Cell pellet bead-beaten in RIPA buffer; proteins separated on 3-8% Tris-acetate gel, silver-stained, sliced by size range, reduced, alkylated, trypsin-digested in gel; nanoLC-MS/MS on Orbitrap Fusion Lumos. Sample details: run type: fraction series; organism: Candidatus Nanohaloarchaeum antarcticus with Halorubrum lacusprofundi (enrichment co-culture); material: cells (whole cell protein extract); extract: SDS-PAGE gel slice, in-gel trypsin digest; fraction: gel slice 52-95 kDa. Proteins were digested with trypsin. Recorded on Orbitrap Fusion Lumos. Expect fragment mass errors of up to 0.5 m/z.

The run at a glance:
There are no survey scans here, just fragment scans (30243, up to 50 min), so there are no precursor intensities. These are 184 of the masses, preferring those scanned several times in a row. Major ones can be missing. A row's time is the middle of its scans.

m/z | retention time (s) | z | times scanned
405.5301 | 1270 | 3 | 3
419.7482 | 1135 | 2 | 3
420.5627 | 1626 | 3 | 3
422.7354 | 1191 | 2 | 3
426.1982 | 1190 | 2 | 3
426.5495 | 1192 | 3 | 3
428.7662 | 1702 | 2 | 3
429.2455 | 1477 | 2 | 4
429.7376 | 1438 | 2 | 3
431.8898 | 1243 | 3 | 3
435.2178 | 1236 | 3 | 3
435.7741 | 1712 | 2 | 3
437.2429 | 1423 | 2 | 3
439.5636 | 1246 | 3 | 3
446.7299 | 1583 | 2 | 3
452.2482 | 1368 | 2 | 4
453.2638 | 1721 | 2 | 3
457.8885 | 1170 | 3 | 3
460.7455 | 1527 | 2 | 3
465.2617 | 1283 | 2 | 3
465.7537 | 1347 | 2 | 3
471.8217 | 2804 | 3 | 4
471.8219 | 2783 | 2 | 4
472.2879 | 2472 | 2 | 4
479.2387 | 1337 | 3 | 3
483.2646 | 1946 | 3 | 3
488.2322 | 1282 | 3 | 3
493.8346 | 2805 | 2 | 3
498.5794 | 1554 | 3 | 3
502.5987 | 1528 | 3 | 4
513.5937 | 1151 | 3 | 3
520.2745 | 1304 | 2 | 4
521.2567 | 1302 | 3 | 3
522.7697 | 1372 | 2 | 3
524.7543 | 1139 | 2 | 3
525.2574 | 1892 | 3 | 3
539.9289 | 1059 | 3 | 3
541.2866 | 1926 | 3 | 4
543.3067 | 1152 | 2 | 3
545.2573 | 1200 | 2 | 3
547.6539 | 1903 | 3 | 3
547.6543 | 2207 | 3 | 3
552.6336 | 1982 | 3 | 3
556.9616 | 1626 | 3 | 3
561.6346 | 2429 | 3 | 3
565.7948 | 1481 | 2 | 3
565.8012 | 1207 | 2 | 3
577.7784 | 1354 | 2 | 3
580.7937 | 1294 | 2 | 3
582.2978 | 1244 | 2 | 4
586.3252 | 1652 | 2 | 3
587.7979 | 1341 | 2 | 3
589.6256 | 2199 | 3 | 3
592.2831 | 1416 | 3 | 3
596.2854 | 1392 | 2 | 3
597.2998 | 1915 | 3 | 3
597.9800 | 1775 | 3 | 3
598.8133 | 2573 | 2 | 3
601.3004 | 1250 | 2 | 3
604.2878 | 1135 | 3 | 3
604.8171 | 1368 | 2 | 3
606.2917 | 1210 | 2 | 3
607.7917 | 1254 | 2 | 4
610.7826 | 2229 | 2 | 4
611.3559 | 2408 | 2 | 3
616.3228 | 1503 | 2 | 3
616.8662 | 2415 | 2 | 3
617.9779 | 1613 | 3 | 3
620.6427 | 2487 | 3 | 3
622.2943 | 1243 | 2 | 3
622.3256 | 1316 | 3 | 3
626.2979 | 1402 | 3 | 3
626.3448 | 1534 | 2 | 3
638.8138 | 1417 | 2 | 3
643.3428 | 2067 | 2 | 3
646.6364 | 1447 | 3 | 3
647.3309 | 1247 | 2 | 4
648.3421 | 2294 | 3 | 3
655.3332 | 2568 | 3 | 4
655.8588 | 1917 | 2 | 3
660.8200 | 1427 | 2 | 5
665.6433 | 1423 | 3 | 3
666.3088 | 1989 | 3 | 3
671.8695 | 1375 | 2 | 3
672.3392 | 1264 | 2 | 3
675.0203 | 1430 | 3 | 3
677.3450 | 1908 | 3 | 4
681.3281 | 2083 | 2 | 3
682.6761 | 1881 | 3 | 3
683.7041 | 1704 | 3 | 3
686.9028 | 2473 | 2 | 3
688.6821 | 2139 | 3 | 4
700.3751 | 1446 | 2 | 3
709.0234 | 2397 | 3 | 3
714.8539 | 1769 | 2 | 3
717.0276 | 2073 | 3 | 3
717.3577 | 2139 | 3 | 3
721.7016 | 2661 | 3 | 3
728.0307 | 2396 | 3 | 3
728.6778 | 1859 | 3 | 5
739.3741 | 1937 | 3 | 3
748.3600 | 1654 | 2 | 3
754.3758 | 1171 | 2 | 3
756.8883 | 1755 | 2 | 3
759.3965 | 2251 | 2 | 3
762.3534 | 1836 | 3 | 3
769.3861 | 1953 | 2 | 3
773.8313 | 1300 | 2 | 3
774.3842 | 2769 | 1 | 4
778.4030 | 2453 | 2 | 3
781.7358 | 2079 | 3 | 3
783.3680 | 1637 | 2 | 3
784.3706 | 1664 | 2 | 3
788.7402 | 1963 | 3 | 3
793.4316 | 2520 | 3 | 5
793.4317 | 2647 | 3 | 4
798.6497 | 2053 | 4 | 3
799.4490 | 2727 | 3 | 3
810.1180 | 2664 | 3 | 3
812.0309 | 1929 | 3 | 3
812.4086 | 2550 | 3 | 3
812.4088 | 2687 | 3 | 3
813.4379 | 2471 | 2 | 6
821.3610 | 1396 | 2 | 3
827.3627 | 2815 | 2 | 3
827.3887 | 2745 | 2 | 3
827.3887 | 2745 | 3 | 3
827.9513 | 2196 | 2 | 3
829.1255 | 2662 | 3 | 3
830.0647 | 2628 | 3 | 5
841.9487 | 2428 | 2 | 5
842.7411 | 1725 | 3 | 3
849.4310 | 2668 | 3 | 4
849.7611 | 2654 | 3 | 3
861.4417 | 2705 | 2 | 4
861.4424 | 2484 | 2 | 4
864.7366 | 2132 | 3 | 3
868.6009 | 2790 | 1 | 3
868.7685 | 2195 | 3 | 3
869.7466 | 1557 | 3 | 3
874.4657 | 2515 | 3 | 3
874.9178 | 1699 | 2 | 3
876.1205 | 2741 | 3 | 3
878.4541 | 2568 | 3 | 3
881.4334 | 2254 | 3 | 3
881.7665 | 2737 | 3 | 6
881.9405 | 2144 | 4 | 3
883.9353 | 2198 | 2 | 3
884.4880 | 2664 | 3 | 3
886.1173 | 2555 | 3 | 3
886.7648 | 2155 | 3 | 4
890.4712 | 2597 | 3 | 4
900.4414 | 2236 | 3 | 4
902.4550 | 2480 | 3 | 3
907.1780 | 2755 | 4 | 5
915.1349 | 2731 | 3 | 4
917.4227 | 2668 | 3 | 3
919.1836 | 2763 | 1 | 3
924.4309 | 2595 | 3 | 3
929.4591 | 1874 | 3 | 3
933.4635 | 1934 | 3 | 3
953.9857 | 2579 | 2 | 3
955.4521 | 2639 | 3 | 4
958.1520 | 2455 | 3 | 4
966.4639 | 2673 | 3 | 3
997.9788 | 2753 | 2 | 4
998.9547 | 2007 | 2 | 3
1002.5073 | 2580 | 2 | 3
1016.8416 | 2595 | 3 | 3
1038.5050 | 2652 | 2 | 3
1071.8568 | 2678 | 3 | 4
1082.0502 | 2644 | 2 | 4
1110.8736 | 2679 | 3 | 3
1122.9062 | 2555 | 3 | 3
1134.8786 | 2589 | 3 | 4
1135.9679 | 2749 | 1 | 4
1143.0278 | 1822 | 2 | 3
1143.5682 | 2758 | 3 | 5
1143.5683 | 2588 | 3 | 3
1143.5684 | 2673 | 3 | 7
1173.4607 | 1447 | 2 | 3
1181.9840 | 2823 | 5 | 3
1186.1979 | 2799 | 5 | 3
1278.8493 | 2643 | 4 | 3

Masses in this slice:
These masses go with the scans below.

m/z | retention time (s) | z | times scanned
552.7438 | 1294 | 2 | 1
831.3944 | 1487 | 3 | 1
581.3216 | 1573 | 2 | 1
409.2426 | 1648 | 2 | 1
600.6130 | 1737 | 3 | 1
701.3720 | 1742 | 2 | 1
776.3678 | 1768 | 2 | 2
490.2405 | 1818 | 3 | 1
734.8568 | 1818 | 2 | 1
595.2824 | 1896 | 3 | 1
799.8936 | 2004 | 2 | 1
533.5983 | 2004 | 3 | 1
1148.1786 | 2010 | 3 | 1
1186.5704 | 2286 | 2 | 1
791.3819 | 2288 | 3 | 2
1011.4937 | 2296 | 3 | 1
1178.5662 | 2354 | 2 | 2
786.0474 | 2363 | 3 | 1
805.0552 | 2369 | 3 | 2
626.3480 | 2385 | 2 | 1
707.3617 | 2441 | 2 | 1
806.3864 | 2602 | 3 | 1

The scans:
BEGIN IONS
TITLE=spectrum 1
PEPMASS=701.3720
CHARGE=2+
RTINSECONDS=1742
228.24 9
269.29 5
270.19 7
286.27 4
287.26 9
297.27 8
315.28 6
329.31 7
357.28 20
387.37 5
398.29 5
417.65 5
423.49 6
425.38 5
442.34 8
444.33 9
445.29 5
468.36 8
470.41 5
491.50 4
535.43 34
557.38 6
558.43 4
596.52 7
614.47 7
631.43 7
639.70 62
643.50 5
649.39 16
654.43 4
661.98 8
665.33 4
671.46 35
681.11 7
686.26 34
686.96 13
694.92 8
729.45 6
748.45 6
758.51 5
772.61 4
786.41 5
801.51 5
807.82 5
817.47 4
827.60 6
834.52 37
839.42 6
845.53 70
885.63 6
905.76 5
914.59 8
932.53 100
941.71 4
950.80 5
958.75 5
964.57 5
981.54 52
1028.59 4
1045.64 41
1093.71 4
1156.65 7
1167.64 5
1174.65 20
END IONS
Top hit: AGVEISPVNPQYK, 99%
Peak annotations:
* 228.24 = b(3)
* 329.31 = a(4)
* 357.28 = b(4)
* 442.34 = a(5)
* 470.41 = b(5)
* 535.43 = y(4)
* 557.38 = b(6)
* 631.43 = y(5)-H2O
* 649.39 = y(5)
* 654.43 = b(7)
* 748.45 = y(6)
* 845.53 = y(7)
* 914.59 = y(8)-H2O
* 932.53 = y(8)
* 964.57 = b(10)
* 1028.59 = y(9)-NH3
* 1045.64 = y(9)
* 1156.65 = y(10)-H2O
* 1174.65 = y(10)

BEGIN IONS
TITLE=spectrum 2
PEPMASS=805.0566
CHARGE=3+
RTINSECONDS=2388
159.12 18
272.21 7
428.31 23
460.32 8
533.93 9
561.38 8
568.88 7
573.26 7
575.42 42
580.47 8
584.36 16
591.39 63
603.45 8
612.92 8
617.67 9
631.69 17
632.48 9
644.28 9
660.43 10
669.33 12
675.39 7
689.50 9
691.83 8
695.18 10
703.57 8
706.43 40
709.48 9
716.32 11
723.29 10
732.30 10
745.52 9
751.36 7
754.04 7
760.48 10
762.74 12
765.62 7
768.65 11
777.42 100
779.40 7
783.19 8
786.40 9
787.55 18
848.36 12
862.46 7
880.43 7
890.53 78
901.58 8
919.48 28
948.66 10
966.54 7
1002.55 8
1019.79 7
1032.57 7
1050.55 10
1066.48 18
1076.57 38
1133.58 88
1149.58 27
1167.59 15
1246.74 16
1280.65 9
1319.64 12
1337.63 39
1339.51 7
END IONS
Top hit: TEKGEM(cam)DAFTLGWIADYPGVR, 15% / TEKGE(cam)MDAFTLGWIADYPGVR, 15% / TE(cam)KGEMDAFTLGWIADYPGVR, 10% / TEKGEMD(cam)AFTLGWIADYPGVR, 10%
Peak annotations, taking the likeliest candidate:
* 159.12 = immonium W
* 428.31 = y(4)
* 460.32 = b(8) 2+
* 533.93 = b(9) 2+
* 573.26 = y(5)-H2O
* 575.42 = b(10)-H2O 2+
* 584.36 = b(10) 2+
* 591.39 = y(5)
* 660.43 = b(12)-H2O 2+
* 669.33 = b(12) 2+
* 706.43 = y(6)
* 716.32 = b(6)-NH3
* 760.48 = y(7)-NH3
* 762.74 = b(13) 2+
* 777.42 = y(7)
* 848.36 = b(7)
* 890.53 = y(8)
* 919.48 = b(8)
* 1066.48 = b(9)
* 1076.57 = y(9)
* 1133.58 = y(10)
* 1149.58 = b(10)-H2O
* 1167.59 = b(10)
* 1246.74 = y(11)
* 1280.65 = b(11)
* 1319.64 = b(12)-H2O
* 1337.63 = b(12)

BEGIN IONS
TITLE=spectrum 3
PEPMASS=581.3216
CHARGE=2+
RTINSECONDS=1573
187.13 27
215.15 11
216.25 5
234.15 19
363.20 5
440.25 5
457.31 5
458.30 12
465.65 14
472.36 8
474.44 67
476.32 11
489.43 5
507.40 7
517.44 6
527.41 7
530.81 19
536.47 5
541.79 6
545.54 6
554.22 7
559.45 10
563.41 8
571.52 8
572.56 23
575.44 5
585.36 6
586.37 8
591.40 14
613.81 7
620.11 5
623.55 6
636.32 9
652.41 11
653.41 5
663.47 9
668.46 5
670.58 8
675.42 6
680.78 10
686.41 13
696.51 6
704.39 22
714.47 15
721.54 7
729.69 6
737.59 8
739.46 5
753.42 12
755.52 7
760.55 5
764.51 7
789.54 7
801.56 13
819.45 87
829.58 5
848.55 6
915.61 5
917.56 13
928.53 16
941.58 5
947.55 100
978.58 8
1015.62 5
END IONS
Top hit: TLKDIDLESK, 99%
Peak annotations:
* 187.13 = a(2)
* 215.15 = b(2)
* 234.15 = y(2)
* 363.20 = y(3)
* 440.25 = b(4)-H2O
* 458.30 = b(4)
* 474.44 = y(8) 2+
* 476.32 = y(4)
* 530.81 = y(9) 2+
* 571.52 = b(5)
* 572.56 = prec-H2O 2+
* 591.40 = y(5)
* 668.46 = b(6)-H2O
* 686.41 = b(6)
* 704.39 = y(6)
* 819.45 = y(7)
* 928.53 = b(8)
* 947.55 = y(8)
* 1015.62 = b(9)

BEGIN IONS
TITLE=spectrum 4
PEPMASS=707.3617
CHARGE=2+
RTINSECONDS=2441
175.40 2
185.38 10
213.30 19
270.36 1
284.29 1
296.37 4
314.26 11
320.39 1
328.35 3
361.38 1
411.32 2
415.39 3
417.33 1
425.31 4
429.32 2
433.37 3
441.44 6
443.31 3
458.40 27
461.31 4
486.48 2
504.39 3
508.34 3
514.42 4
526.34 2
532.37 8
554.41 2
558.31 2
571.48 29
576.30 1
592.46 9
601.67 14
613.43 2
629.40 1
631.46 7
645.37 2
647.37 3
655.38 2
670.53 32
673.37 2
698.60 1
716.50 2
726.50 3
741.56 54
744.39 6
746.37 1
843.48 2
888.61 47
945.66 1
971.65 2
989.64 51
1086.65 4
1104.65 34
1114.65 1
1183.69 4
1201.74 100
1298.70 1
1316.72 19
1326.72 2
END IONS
Top hit: PDPDTFAVLPWR, 99%
Peak annotations:
* 175.40 = y(1)
* 185.38 = a(2)
* 213.30 = b(2)
* 361.38 = y(2)
* 425.31 = b(4)
* 441.44 = y(3)-NH3
* 458.40 = y(3)
* 486.48 = y(8)-H2O 2+
* 508.34 = b(5)-H2O
* 526.34 = b(5)
* 554.41 = y(4)-NH3
* 571.48 = y(4)
* 592.46 = y(10)-H2O 2+
* 601.67 = y(10) 2+
* 645.37 = a(6)
* 655.38 = b(6)-H2O
* 670.53 = y(5)
* 673.37 = b(6)
* 716.50 = a(7)
* 726.50 = b(7)-H2O
* 741.56 = y(6)
* 744.39 = b(7)
* 843.48 = b(8)
* 888.61 = y(7)
* 971.65 = y(8)-H2O
* 989.64 = y(8)
* 1086.65 = y(9)-H2O
* 1104.65 = y(9)
* 1183.69 = y(10)-H2O
* 1201.74 = y(10)
* 1316.72 = y(11)

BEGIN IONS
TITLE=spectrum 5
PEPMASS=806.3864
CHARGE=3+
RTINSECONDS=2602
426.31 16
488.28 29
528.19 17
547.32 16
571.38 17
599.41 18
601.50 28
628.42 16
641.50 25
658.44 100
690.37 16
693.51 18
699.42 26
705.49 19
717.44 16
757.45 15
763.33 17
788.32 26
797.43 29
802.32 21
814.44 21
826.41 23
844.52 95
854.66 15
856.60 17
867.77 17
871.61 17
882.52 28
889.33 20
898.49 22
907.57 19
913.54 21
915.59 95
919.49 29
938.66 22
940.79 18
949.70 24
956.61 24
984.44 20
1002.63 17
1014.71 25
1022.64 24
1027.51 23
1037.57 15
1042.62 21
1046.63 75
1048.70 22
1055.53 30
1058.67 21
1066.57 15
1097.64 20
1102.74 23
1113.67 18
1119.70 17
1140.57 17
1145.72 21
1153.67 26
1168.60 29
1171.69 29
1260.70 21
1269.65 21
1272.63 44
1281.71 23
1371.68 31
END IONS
Top hit: EEVTGPLGVDC(cam)DVMAWGLALER, 90%
Peak annotations:
* 488.28 = y(4) or a(5)
* 601.50 = y(5)
* 658.44 = y(6)
* 844.52 = y(7)
* 871.61 = b(16)-H2O 2+
* 882.52 = b(9)
* 898.49 = y(8)-NH3
* 915.59 = y(8)
* 956.61 = b(18)-H2O 2+
* 1046.63 = y(9)
* 1048.70 = b(20)-H2O 2+
* 1145.72 = y(10)
* 1260.70 = y(11)
* 1272.63 = b(12)
* 1371.68 = b(13)

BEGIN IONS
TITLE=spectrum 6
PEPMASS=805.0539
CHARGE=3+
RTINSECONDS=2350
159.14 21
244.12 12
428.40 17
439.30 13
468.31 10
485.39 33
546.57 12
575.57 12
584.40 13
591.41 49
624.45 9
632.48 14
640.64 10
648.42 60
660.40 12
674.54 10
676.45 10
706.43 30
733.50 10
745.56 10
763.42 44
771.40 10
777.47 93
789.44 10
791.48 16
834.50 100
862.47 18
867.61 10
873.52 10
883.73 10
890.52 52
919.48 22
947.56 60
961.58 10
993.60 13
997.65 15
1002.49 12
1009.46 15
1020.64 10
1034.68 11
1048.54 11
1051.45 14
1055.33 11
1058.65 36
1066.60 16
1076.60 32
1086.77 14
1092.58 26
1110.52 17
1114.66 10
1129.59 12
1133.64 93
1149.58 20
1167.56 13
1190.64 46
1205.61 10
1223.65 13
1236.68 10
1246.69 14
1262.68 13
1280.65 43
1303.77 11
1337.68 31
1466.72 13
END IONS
Top hit: TEKGEMDAFTLGWIAD(cam)YPGVR, 40%
Peak annotations:
* 159.14 = immonium W
* 428.40 = y(4)
* 591.41 = y(5)
* 676.45 = b(6)
* 763.42 = y(6)
* 791.48 = b(7)
* 834.50 = y(7)
* 862.47 = b(8)
* 947.56 = y(8)
* 993.60 = b(17) 2+
* 1009.46 = b(9)
* 1110.52 = b(10)
* 1133.64 = y(9)
* 1190.64 = y(10)
* 1205.61 = b(11)-H2O
* 1223.65 = b(11)
* 1262.68 = b(12)-H2O
* 1280.65 = b(12)
* 1303.77 = y(11)
* 1466.72 = b(13)

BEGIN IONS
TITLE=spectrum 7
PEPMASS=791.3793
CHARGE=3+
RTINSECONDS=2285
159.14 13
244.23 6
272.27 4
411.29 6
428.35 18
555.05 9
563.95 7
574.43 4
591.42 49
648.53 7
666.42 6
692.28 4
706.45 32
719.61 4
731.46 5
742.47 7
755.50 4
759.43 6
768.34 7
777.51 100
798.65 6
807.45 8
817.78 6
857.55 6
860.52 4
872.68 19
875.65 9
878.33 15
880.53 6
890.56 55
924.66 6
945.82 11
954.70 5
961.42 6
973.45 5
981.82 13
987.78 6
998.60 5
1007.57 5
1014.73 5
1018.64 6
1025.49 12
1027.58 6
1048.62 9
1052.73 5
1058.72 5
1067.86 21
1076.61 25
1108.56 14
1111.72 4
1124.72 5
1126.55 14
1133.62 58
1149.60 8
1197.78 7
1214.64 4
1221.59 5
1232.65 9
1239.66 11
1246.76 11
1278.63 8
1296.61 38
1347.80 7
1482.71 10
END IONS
Top hit: TEKGEM(ox)DAFTLGWIADYPGVR, 99%
Peak annotations:
* 159.14 = immonium W
* 411.29 = y(4)-NH3
* 428.35 = y(4)
* 555.05 = b(10)-H2O 2+
* 563.95 = b(10) 2+
* 574.43 = y(5)-NH3
* 591.42 = y(5)
* 692.28 = b(6)
* 706.45 = y(6)
* 759.43 = y(7)-H2O
* 777.51 = y(7)
* 798.65 = b(14) 2+
* 807.45 = b(7)
* 860.52 = b(8)-H2O
* 878.33 = b(8)
* 890.56 = y(8)
* 998.60 = y(18)-H2O 2+
* 1025.49 = b(9)
* 1058.72 = y(9)-H2O
* 1076.61 = y(9)
* 1108.56 = b(10)-H2O
* 1126.55 = b(10)
* 1133.62 = y(10)
* 1221.59 = b(11)-H2O
* 1239.66 = b(11)
* 1246.76 = y(11)
* 1278.63 = b(12)-H2O
* 1296.61 = b(12)
* 1347.80 = y(12)
* 1482.71 = b(13)

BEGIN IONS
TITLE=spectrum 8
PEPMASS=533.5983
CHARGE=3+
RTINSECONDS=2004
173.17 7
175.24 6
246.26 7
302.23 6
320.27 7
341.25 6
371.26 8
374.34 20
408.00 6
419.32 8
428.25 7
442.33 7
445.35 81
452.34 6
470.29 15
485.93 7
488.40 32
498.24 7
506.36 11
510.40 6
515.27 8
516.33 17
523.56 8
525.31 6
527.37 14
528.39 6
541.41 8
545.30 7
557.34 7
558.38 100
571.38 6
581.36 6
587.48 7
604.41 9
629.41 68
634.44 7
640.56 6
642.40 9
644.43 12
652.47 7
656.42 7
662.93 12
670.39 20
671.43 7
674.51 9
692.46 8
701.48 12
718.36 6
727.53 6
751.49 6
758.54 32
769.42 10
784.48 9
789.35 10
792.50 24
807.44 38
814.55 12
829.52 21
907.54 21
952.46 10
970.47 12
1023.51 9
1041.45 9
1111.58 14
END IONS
Top hit: TAESVGFDYALAQAR, 99%
Peak annotations:
* 173.17 = b(2)
* 175.24 = y(1)
* 246.26 = y(2)
* 302.23 = b(3)
* 371.26 = b(4)-H2O
* 374.34 = y(3)
* 428.25 = y(4)-NH3
* 445.35 = y(4)
* 470.29 = b(5)-H2O
* 485.93 = b(9) 2+
* 488.40 = b(5)
* 541.41 = y(5)-NH3
* 545.30 = b(6)
* 558.38 = y(5)
* 604.41 = b(12)-H2O 2+
* 629.41 = y(6)
* 692.46 = b(7)
* 792.50 = y(7)
* 807.44 = b(8)
* 907.54 = y(8)
* 952.46 = b(9)-H2O
* 970.47 = b(9)
* 1023.51 = b(10)-H2O
* 1041.45 = b(10)
* 1111.58 = y(10)

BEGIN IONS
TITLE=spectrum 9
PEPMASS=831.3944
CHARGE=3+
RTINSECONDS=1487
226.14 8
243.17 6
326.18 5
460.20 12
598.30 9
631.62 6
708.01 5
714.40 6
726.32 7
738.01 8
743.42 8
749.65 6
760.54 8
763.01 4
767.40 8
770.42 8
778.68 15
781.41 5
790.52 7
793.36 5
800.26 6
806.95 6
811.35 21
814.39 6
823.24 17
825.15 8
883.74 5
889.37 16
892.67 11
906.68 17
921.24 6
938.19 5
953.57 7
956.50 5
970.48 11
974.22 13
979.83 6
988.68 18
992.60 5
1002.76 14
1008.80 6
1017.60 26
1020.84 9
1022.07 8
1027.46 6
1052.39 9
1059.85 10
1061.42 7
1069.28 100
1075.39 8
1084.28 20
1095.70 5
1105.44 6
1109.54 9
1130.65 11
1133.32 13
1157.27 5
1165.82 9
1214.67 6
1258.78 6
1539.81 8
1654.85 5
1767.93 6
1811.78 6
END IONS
Top hit: INKPGSQLDSSQKRDGEYYYSG, 99%
Peak annotations:
* 326.18 = y(3)
* 781.41 = y(6)
* 921.24 = b(17) 2+
* 953.57 = b(9)
* 1002.76 = b(18) 2+
* 1020.84 = y(18) 2+
* 1069.28 = y(19) 2+
* 1084.28 = b(19) 2+
* 1109.54 = y(9)
* 1133.32 = y(20) 2+
* 1165.82 = b(20) 2+
* 1539.81 = b(14) or y(13)
* 1767.93 = y(15)

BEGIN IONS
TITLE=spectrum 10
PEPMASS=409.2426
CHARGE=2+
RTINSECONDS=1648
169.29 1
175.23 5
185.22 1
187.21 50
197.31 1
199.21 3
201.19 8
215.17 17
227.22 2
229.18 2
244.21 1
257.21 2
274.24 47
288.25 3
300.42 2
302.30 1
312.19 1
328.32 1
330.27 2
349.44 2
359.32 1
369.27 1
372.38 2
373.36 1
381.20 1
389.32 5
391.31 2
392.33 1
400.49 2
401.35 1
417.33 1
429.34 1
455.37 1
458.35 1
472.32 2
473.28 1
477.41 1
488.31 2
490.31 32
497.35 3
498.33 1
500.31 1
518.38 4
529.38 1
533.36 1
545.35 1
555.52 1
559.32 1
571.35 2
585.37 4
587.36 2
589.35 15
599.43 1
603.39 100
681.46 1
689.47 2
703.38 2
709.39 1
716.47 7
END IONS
Top hit: TLITDVR, 95%
Peak annotations:
* 175.23 = y(1)
* 187.21 = a(2)
* 215.17 = b(2)
* 274.24 = y(2)
* 389.32 = y(3)
* 400.49 = prec-H2O 2+
* 490.31 = y(4)
* 585.37 = y(5)-H2O
* 603.39 = y(5)
* 716.47 = y(6)

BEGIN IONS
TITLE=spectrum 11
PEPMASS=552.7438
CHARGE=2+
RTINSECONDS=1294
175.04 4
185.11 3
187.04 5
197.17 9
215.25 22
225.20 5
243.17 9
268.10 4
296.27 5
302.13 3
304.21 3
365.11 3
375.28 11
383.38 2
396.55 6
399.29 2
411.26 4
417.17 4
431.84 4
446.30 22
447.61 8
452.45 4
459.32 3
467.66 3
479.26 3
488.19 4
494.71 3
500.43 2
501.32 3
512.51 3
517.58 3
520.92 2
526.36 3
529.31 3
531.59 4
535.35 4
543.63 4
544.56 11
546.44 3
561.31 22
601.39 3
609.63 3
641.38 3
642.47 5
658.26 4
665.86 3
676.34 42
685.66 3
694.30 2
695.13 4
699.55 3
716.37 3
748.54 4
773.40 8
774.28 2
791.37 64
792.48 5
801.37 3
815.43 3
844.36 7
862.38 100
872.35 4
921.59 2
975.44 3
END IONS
Top hit: ELADDDAAER, 99%
Peak annotations:
* 215.25 = a(2)
* 225.20 = b(2)-H2O
* 243.17 = b(2)
* 296.27 = b(3)-H2O
* 304.21 = y(2)
* 375.28 = y(3)
* 411.26 = b(4)-H2O
* 446.30 = y(4)
* 526.36 = b(5)-H2O
* 544.56 = prec-NH3 2+
* 561.31 = y(5)
* 641.38 = b(6)-H2O
* 658.26 = y(6)-H2O
* 676.34 = y(6)
* 791.37 = y(7)
* 792.48 = y(7) M+1
* 801.37 = b(8)
* 844.36 = y(8)-H2O
* 862.38 = y(8)
* 975.44 = y(9)

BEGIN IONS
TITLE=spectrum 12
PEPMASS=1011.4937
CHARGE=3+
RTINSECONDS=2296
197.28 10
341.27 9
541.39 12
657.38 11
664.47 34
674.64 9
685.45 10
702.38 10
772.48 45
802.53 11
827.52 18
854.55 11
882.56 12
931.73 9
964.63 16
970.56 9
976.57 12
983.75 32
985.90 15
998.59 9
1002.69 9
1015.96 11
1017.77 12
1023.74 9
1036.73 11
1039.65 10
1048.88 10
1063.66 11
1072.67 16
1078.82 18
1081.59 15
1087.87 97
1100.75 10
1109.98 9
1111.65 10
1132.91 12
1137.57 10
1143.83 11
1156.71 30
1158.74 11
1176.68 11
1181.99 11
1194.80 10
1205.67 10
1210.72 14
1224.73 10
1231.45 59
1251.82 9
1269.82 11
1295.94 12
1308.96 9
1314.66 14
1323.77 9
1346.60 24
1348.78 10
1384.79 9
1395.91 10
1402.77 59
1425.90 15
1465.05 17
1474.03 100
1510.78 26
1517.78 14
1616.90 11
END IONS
Top hit: WTAASTAGIPPDTFVDPELVHYPTFDGK, 90%
Peak annotations:
* 341.27 = b(3)-H2O
* 664.47 = y(6)
* 827.52 = y(7)
* 882.56 = y(15) 2+
* 964.63 = y(8)
* 976.57 = b(19)-H2O 2+
* 985.90 = b(19) 2+
* 1063.66 = y(9)
* 1078.82 = y(19)-H2O 2+
* 1087.87 = y(19) 2+
* 1158.74 = y(10)-H2O
* 1176.68 = y(10)
* 1224.73 = b(23)-H2O 2+
* 1269.82 = b(13)
* 1348.78 = b(25)-H2O 2+
* 1384.79 = y(12)-H2O
* 1402.77 = y(12)
* 1517.78 = y(13)
* 1616.90 = y(14)

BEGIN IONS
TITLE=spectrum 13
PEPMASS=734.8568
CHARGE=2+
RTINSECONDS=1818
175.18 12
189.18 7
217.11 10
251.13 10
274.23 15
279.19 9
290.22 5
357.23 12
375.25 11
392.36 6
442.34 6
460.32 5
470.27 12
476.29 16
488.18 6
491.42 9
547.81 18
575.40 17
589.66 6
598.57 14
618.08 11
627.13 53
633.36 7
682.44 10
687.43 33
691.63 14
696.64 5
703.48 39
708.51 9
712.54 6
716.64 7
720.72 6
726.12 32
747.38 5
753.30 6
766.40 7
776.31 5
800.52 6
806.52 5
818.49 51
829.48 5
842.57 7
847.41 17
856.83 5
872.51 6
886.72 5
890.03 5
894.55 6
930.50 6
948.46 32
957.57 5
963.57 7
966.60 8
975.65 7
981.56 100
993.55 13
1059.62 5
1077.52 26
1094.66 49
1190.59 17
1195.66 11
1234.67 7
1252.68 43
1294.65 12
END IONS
Top hit: SEGTLYDKVWDR, 99%
Peak annotations:
* 175.18 = y(1)
* 189.18 = a(2)
* 217.11 = b(2)
* 274.23 = b(3)
* 290.22 = y(2)
* 357.23 = b(4)-H2O
* 375.25 = b(4)
* 460.32 = a(5)
* 470.27 = b(5)-H2O
* 476.29 = y(3)
* 491.42 = y(7) 2+
* 547.81 = y(8) 2+
* 575.40 = y(4)
* 598.57 = y(9) 2+
* 618.08 = y(10)-H2O 2+
* 627.13 = y(10) 2+
* 633.36 = b(6)-H2O
* 682.44 = y(11)-H2O 2+
* 691.63 = y(11) 2+
* 703.48 = y(5)
* 726.12 = prec-H2O 2+
* 766.40 = b(7)
* 800.52 = y(6)-H2O
* 818.49 = y(6)
* 894.55 = b(8)
* 963.57 = y(7)-H2O
* 975.65 = b(9)-H2O
* 981.56 = y(7)
* 993.55 = b(9)
* 1077.52 = y(8)-NH3
* 1094.66 = y(8)
* 1195.66 = y(9)
* 1234.67 = y(10)-H2O
* 1252.68 = y(10)
* 1294.65 = b(11)

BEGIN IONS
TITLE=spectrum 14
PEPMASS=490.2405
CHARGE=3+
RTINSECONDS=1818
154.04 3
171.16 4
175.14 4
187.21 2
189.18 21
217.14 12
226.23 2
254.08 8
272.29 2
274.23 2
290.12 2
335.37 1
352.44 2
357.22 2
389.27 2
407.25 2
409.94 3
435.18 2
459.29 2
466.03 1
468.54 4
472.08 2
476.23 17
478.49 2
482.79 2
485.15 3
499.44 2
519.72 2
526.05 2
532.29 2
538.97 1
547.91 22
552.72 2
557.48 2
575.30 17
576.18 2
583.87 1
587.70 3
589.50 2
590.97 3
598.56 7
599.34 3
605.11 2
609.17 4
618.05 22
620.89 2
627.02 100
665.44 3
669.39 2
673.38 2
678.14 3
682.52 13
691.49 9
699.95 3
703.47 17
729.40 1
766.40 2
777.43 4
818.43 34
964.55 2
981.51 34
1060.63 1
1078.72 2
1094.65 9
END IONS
Same neutral mass as scan 13, at another charge and at about the same time. The peaks in common include scan 13's y(5), y(6), y(7), y(8), y(8) 2+, y(9) 2+, y(10) 2+ and y(11) 2+.
Top hit: SEGTLYDKVWDR, 99%
Peak annotations:
* 175.14 = y(1)
* 189.18 = a(2)
* 217.14 = b(2)
* 290.12 = y(2)
* 352.44 = y(5) 2+
* 409.94 = y(6) 2+
* 476.23 = y(3)
* 547.91 = y(8) 2+
* 575.30 = y(4)
* 576.18 = y(4) M+1
* 598.56 = y(9) 2+
* 618.05 = y(10)-H2O 2+
* 627.02 = y(10) 2+
* 682.52 = y(11)-H2O 2+
* 691.49 = y(11) 2+
* 703.47 = y(5)
* 818.43 = y(6)
* 981.51 = y(7)
* 1094.65 = y(8)

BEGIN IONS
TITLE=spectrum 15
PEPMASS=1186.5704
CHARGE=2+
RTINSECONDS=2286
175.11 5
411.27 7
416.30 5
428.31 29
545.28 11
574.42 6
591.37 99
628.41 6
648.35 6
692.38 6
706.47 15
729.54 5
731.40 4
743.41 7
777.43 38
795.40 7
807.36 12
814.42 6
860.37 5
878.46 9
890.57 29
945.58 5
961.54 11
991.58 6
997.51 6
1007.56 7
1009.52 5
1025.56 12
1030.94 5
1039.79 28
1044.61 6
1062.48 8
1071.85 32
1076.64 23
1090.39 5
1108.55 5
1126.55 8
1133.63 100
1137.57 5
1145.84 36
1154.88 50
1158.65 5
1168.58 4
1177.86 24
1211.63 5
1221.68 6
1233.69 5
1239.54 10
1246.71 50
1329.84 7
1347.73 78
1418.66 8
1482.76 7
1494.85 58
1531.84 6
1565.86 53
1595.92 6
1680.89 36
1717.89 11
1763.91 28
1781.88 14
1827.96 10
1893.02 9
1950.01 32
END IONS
Same neutral mass as scan 7, at another charge and at about the same time. The peaks in common include scan 7's y(5), y(6), y(7), y(8), y(9), y(10), y(11) and y(12).
Top hit: TEKGEM(ox)DAFTLGWIADYPGVR, 99%
Peak annotations:
* 175.11 = y(1)
* 411.27 = y(4)-NH3
* 416.30 = b(4)
* 428.31 = y(4)
* 545.28 = b(5)
* 574.42 = y(5)-NH3
* 591.37 = y(5)
* 692.38 = b(6)
* 706.47 = y(6)
* 777.43 = y(7)
* 807.36 = b(7)
* 860.37 = b(8)-H2O
* 878.46 = b(8)
* 890.57 = y(8)
* 997.51 = a(9)
* 1025.56 = b(9)
* 1071.85 = y(19) 2+
* 1076.64 = y(9)
* 1108.55 = b(10)-H2O
* 1126.55 = b(10)
* 1133.63 = y(10)
* 1177.86 = prec-H2O 2+
* 1211.63 = a(11)
* 1221.68 = b(11)-H2O
* 1239.54 = b(11)
* 1246.71 = y(11)
* 1329.84 = y(12)-H2O
* 1347.73 = y(12)
* 1482.76 = b(13)
* 1494.85 = y(13)
* 1565.86 = y(14)
* 1595.92 = b(14)
* 1680.89 = y(15)
* 1763.91 = b(16)-H2O
* 1781.88 = b(16)
* 1827.96 = y(16)

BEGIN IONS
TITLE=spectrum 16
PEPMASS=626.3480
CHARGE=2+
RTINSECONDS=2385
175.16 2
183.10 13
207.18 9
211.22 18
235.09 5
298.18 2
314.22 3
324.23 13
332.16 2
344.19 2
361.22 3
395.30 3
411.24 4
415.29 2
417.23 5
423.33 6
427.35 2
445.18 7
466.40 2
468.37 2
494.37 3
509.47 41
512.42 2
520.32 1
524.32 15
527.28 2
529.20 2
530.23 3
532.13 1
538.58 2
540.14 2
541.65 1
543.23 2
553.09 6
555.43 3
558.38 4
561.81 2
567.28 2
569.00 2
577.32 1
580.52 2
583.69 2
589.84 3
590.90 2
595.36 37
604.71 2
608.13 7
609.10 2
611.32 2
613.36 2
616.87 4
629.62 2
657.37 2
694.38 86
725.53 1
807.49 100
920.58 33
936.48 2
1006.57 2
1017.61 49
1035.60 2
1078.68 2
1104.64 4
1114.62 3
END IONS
Top hit: FSPLIVAYWR, 99%
Peak annotations:
* 175.16 = y(1)
* 207.18 = a(2)
* 235.09 = b(2)
* 314.22 = b(3)-H2O
* 361.22 = y(2)
* 417.23 = a(4)
* 445.18 = b(4)
* 509.47 = y(8) 2+
* 524.32 = y(3)
* 558.38 = b(5)
* 595.36 = y(4)
* 694.38 = y(5)
* 807.49 = y(6)
* 920.58 = y(7)
* 1017.61 = y(8)
* 1104.64 = y(9)

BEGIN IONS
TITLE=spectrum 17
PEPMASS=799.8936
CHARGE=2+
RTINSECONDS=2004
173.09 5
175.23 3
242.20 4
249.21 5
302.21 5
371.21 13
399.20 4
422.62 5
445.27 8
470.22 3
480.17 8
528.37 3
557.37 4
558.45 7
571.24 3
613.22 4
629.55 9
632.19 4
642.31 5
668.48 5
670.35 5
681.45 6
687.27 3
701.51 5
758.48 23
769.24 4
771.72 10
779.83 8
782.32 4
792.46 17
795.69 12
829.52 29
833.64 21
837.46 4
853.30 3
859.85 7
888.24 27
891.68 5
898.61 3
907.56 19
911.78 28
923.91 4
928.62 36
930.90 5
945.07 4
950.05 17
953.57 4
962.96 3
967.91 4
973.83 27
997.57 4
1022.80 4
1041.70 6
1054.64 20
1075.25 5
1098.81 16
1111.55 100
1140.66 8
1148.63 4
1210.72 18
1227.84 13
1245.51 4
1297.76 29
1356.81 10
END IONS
The same neutral mass as scan 8, in a different charge state and at about the same time. Recurring here: scan 8's b(3), y(1), y(4), y(5), y(6), y(7), y(8) and y(10).
Top hit: TAESVGFDYALAQAR, 99%
Peak annotations:
* 173.09 = b(2)
* 175.23 = y(1)
* 302.21 = b(3)
* 371.21 = b(4)-H2O
* 445.27 = y(4)
* 470.22 = b(5)-H2O
* 558.45 = y(5)
* 629.55 = y(6)
* 792.46 = y(7)
* 907.56 = y(8)
* 1054.64 = y(9)
* 1111.55 = y(10)
* 1210.72 = y(11)
* 1297.76 = y(12)

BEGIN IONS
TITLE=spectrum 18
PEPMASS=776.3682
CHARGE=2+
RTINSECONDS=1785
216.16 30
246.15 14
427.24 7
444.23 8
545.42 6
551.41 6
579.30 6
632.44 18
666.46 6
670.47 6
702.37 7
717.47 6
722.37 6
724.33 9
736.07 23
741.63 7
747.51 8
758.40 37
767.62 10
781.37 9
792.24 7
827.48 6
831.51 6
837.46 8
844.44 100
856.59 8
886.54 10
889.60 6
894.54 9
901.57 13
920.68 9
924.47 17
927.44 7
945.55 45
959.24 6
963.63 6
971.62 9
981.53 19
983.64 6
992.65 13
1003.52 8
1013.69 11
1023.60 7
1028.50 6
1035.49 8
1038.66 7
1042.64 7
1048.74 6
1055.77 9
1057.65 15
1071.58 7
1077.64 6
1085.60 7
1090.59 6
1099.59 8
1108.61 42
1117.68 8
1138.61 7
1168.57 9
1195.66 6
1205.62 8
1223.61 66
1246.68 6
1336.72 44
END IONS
Top hit: SQIDYTPDSLADAR, 99%
Peak annotations:
* 216.16 = b(2)
* 246.15 = y(2)
* 427.24 = b(4)-NH3
* 444.23 = b(4)
* 545.42 = y(5)
* 579.30 = a(5)
* 632.44 = y(6)
* 747.51 = y(7)
* 767.62 = prec-H2O 2+
* 827.48 = y(8)-NH3
* 844.44 = y(8)
* 927.44 = y(9)-H2O
* 945.55 = y(9)
* 1090.59 = y(10)-H2O
* 1108.61 = y(10)
* 1205.62 = y(11)-H2O
* 1223.61 = y(11)
* 1336.72 = y(12)

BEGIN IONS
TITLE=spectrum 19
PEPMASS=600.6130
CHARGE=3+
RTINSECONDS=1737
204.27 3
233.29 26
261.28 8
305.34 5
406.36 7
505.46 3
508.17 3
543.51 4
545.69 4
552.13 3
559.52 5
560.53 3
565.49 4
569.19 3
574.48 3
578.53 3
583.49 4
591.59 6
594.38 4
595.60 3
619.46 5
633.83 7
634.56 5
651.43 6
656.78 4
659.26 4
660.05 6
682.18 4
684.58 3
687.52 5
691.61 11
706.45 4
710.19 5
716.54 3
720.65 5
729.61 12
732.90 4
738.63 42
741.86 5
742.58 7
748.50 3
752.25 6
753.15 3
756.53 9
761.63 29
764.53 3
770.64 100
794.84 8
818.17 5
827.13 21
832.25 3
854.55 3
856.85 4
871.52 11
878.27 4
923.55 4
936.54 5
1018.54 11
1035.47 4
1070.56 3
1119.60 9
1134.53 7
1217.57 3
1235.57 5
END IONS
Top hit: FLGTDM(ox)TFDHNVTTGK, 99%
Peak annotations:
* 204.27 = y(2)
* 233.29 = a(2)
* 261.28 = b(2)
* 305.34 = y(3)
* 406.36 = y(4)
* 505.46 = y(5)
* 619.46 = y(6)
* 633.83 = y(11) 2+
* 691.61 = y(12) 2+
* 741.86 = y(13) 2+
* 748.50 = b(13) 2+
* 756.53 = y(7)
* 761.63 = y(14)-H2O 2+
* 764.53 = b(7)-H2O
* 770.64 = y(14) 2+
* 827.13 = y(15) 2+
* 854.55 = y(8)-NH3
* 871.52 = y(8)
* 1018.54 = y(9)
* 1119.60 = y(10)

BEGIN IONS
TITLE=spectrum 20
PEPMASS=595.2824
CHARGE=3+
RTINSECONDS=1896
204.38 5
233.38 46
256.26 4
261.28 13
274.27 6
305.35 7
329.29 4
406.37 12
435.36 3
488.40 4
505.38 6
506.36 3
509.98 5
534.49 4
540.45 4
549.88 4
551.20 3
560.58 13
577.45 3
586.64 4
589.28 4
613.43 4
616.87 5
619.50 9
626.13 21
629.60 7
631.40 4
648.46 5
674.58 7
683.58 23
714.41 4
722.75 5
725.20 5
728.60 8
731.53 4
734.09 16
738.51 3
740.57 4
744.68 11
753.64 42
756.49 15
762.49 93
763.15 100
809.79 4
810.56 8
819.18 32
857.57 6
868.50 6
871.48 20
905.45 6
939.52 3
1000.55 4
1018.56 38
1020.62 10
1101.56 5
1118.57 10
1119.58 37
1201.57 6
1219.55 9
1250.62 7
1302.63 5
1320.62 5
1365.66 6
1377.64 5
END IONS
Against scan 19, the neutral mass is about 15.99 Da lighter. The peaks in common include scan 19's y(3), y(4), y(5), y(6), y(7), y(8), y(9) and y(10). Shifted by that mass, divided by the ion's charge: that scan's b(13) 2+ to 740.57, y(11) 2+ to 626.13, y(12) 2+ to 683.58, y(13) 2+ to 734.09, y(14) 2+ to 762.49.
Top hit: FLGTDMTFDHNVTTGK, 99%
Peak annotations:
* 233.38 = a(2)
* 261.28 = b(2)
* 305.35 = y(3)
* 406.37 = y(4)
* 488.40 = y(5)-NH3
* 505.38 = y(5)
* 509.98 = y(9) 2+
* 560.58 = y(10) 2+
* 616.87 = y(11)-H2O 2+
* 619.50 = y(6)
* 626.13 = y(11) 2+
* 631.40 = b(11)-H2O 2+
* 683.58 = y(12) 2+
* 734.09 = y(13) 2+
* 740.57 = b(13) 2+
* 753.64 = y(14)-H2O 2+
* 756.49 = y(7)
* 762.49 = y(14) 2+
* 810.56 = b(15)-H2O 2+ or y(15)-NH3 2+
* 819.18 = y(15) 2+
* 871.48 = y(8)
* 1018.56 = y(9)
* 1119.58 = y(10)
* 1250.62 = y(11)
* 1365.66 = y(12)

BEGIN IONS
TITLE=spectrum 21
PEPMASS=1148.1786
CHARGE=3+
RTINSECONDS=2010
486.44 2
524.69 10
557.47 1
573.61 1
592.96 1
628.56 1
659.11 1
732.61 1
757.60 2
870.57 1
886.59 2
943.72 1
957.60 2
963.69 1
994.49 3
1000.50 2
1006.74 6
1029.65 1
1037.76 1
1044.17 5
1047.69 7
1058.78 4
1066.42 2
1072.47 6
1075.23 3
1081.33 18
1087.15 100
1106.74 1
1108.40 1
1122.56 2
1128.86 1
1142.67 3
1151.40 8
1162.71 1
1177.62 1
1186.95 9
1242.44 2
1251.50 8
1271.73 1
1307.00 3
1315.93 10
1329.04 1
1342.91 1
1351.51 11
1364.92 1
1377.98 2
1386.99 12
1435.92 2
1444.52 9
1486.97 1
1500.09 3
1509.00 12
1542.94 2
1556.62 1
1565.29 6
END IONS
Top hit: DAKERDDQEALDAIQEEQMEAMGDQLGMFK selected as M+1, 70%
Peak annotations:
* 1006.74 = b(27) 3+
* 1087.15 = b(9)
* 1142.67 = y(20) 2+
* 1242.44 = y(22) 2+
* 1307.00 = y(23) 2+
* 1351.51 = b(24)-H2O 2+ or b(24)-NH3 2+
* 1509.00 = b(27) 2+

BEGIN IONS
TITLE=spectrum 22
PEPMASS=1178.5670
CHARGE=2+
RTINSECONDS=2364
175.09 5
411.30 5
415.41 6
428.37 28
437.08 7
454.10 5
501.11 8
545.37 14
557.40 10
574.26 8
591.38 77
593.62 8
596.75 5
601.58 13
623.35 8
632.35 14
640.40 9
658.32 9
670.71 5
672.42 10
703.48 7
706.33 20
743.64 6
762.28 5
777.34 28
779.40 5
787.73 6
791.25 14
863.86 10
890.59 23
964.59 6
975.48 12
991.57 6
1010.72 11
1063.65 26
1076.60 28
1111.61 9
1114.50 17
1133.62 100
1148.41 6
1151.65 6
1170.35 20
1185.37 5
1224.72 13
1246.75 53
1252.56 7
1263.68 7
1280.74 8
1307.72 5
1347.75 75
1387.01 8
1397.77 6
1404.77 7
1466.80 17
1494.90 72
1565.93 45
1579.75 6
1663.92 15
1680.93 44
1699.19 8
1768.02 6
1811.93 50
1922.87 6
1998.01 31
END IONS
Relative to scan 7, the neutral mass is about 16.00 Da lighter. Recurring here: scan 7's y(5), y(6), y(7), y(8), y(9), y(10), y(11) and y(12). Shifted by that mass: that scan's b(7) to 791.25, b(12) to 1280.74, b(13) to 1466.80.
Top hit: TEKGEMDAFTLGWIADYPGVR, 99%
Peak annotations:
* 175.09 = y(1)
* 411.30 = y(4)-NH3
* 428.37 = y(4)
* 545.37 = b(5)
* 574.26 = y(5)-NH3
* 591.38 = y(5)
* 658.32 = b(6)-H2O
* 706.33 = y(6)
* 777.34 = y(7)
* 791.25 = b(7)
* 890.59 = y(8)
* 991.57 = b(9)-H2O
* 1063.65 = y(19) 2+
* 1076.60 = y(9)
* 1133.62 = y(10)
* 1246.75 = y(11)
* 1252.56 = a(12)
* 1263.68 = b(12)-NH3
* 1280.74 = b(12)
* 1347.75 = y(12)
* 1466.80 = b(13)
* 1494.90 = y(13)
* 1565.93 = y(14)
* 1579.75 = b(14)
* 1663.92 = y(15)-NH3
* 1680.93 = y(15)
* 1811.93 = y(16)
* 1922.87 = y(17)-H2O
* 1998.01 = y(18)

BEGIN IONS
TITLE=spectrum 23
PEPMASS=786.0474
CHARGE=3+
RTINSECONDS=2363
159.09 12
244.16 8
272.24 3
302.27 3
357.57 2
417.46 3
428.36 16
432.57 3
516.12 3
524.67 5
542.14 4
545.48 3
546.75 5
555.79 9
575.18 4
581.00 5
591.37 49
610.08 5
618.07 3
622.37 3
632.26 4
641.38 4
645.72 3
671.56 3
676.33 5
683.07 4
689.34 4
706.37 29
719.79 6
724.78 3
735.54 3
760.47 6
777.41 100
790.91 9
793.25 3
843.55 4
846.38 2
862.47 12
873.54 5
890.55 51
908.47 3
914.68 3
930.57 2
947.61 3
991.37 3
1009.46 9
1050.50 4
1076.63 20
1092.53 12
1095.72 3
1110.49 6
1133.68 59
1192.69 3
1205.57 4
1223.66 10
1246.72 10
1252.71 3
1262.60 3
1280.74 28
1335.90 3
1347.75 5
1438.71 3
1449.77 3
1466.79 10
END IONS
Same neutral mass as scan 22, in a different charge state and at about the same time. The peaks in common include scan 22's y(5), y(6), y(7), y(8), y(9), y(10), y(11) and y(12).
Top hit: TEKGEMDAFTLGWIADYPGVR, 99%
Peak annotations:
* 159.09 = immonium W
* 428.36 = y(4)
* 546.75 = b(10)-H2O 2+
* 555.79 = b(10) 2+
* 591.37 = y(5)
* 676.33 = b(6)
* 689.34 = y(6)-NH3
* 706.37 = y(6)
* 760.47 = y(7)-NH3
* 777.41 = y(7)
* 862.47 = b(8)
* 873.54 = y(8)-NH3
* 890.55 = y(8)
* 1009.46 = b(9)
* 1076.63 = y(9)
* 1092.53 = b(10)-H2O
* 1110.49 = b(10)
* 1133.68 = y(10)
* 1205.57 = b(11)-H2O
* 1223.66 = b(11)
* 1246.72 = y(11)
* 1262.60 = b(12)-H2O
* 1280.74 = b(12)
* 1347.75 = y(12)
* 1466.79 = b(13)

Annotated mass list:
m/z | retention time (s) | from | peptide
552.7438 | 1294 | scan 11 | ELADDDAAER
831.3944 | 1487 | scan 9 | INKPGSQLDSSQKRDGEYYYSG
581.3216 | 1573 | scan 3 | TLKDIDLESK
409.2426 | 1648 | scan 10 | TLITDVR
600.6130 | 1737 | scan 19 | FLGTDM(ox)TFDHNVTTGK
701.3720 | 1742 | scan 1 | AGVEISPVNPQYK
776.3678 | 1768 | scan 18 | SQIDYTPDSLADAR
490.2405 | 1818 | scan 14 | SEGTLYDKVWDR
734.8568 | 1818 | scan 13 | SEGTLYDKVWDR
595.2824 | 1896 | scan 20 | FLGTDMTFDHNVTTGK
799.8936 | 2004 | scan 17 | TAESVGFDYALAQAR
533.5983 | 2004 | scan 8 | TAESVGFDYALAQAR
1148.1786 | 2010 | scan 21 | DAKERDDQEALDAIQEEQMEAMGDQLGMFK selected as M+1 (uncertain)
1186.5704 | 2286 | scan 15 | TEKGEM(ox)DAFTLGWIADYPGVR
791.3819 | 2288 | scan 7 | TEKGEM(ox)DAFTLGWIADYPGVR
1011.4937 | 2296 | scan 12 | WTAASTAGIPPDTFVDPELVHYPTFDGK
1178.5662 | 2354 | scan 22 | TEKGEMDAFTLGWIADYPGVR
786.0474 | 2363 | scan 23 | TEKGEMDAFTLGWIADYPGVR
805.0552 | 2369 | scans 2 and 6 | TEKGEMDAFTLGWIAD(cam)YPGVR (only a guess)
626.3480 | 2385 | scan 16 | FSPLIVAYWR
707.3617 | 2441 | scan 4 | PDPDTFAVLPWR
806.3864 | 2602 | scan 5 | EEVTGPLGVDC(cam)DVMAWGLALER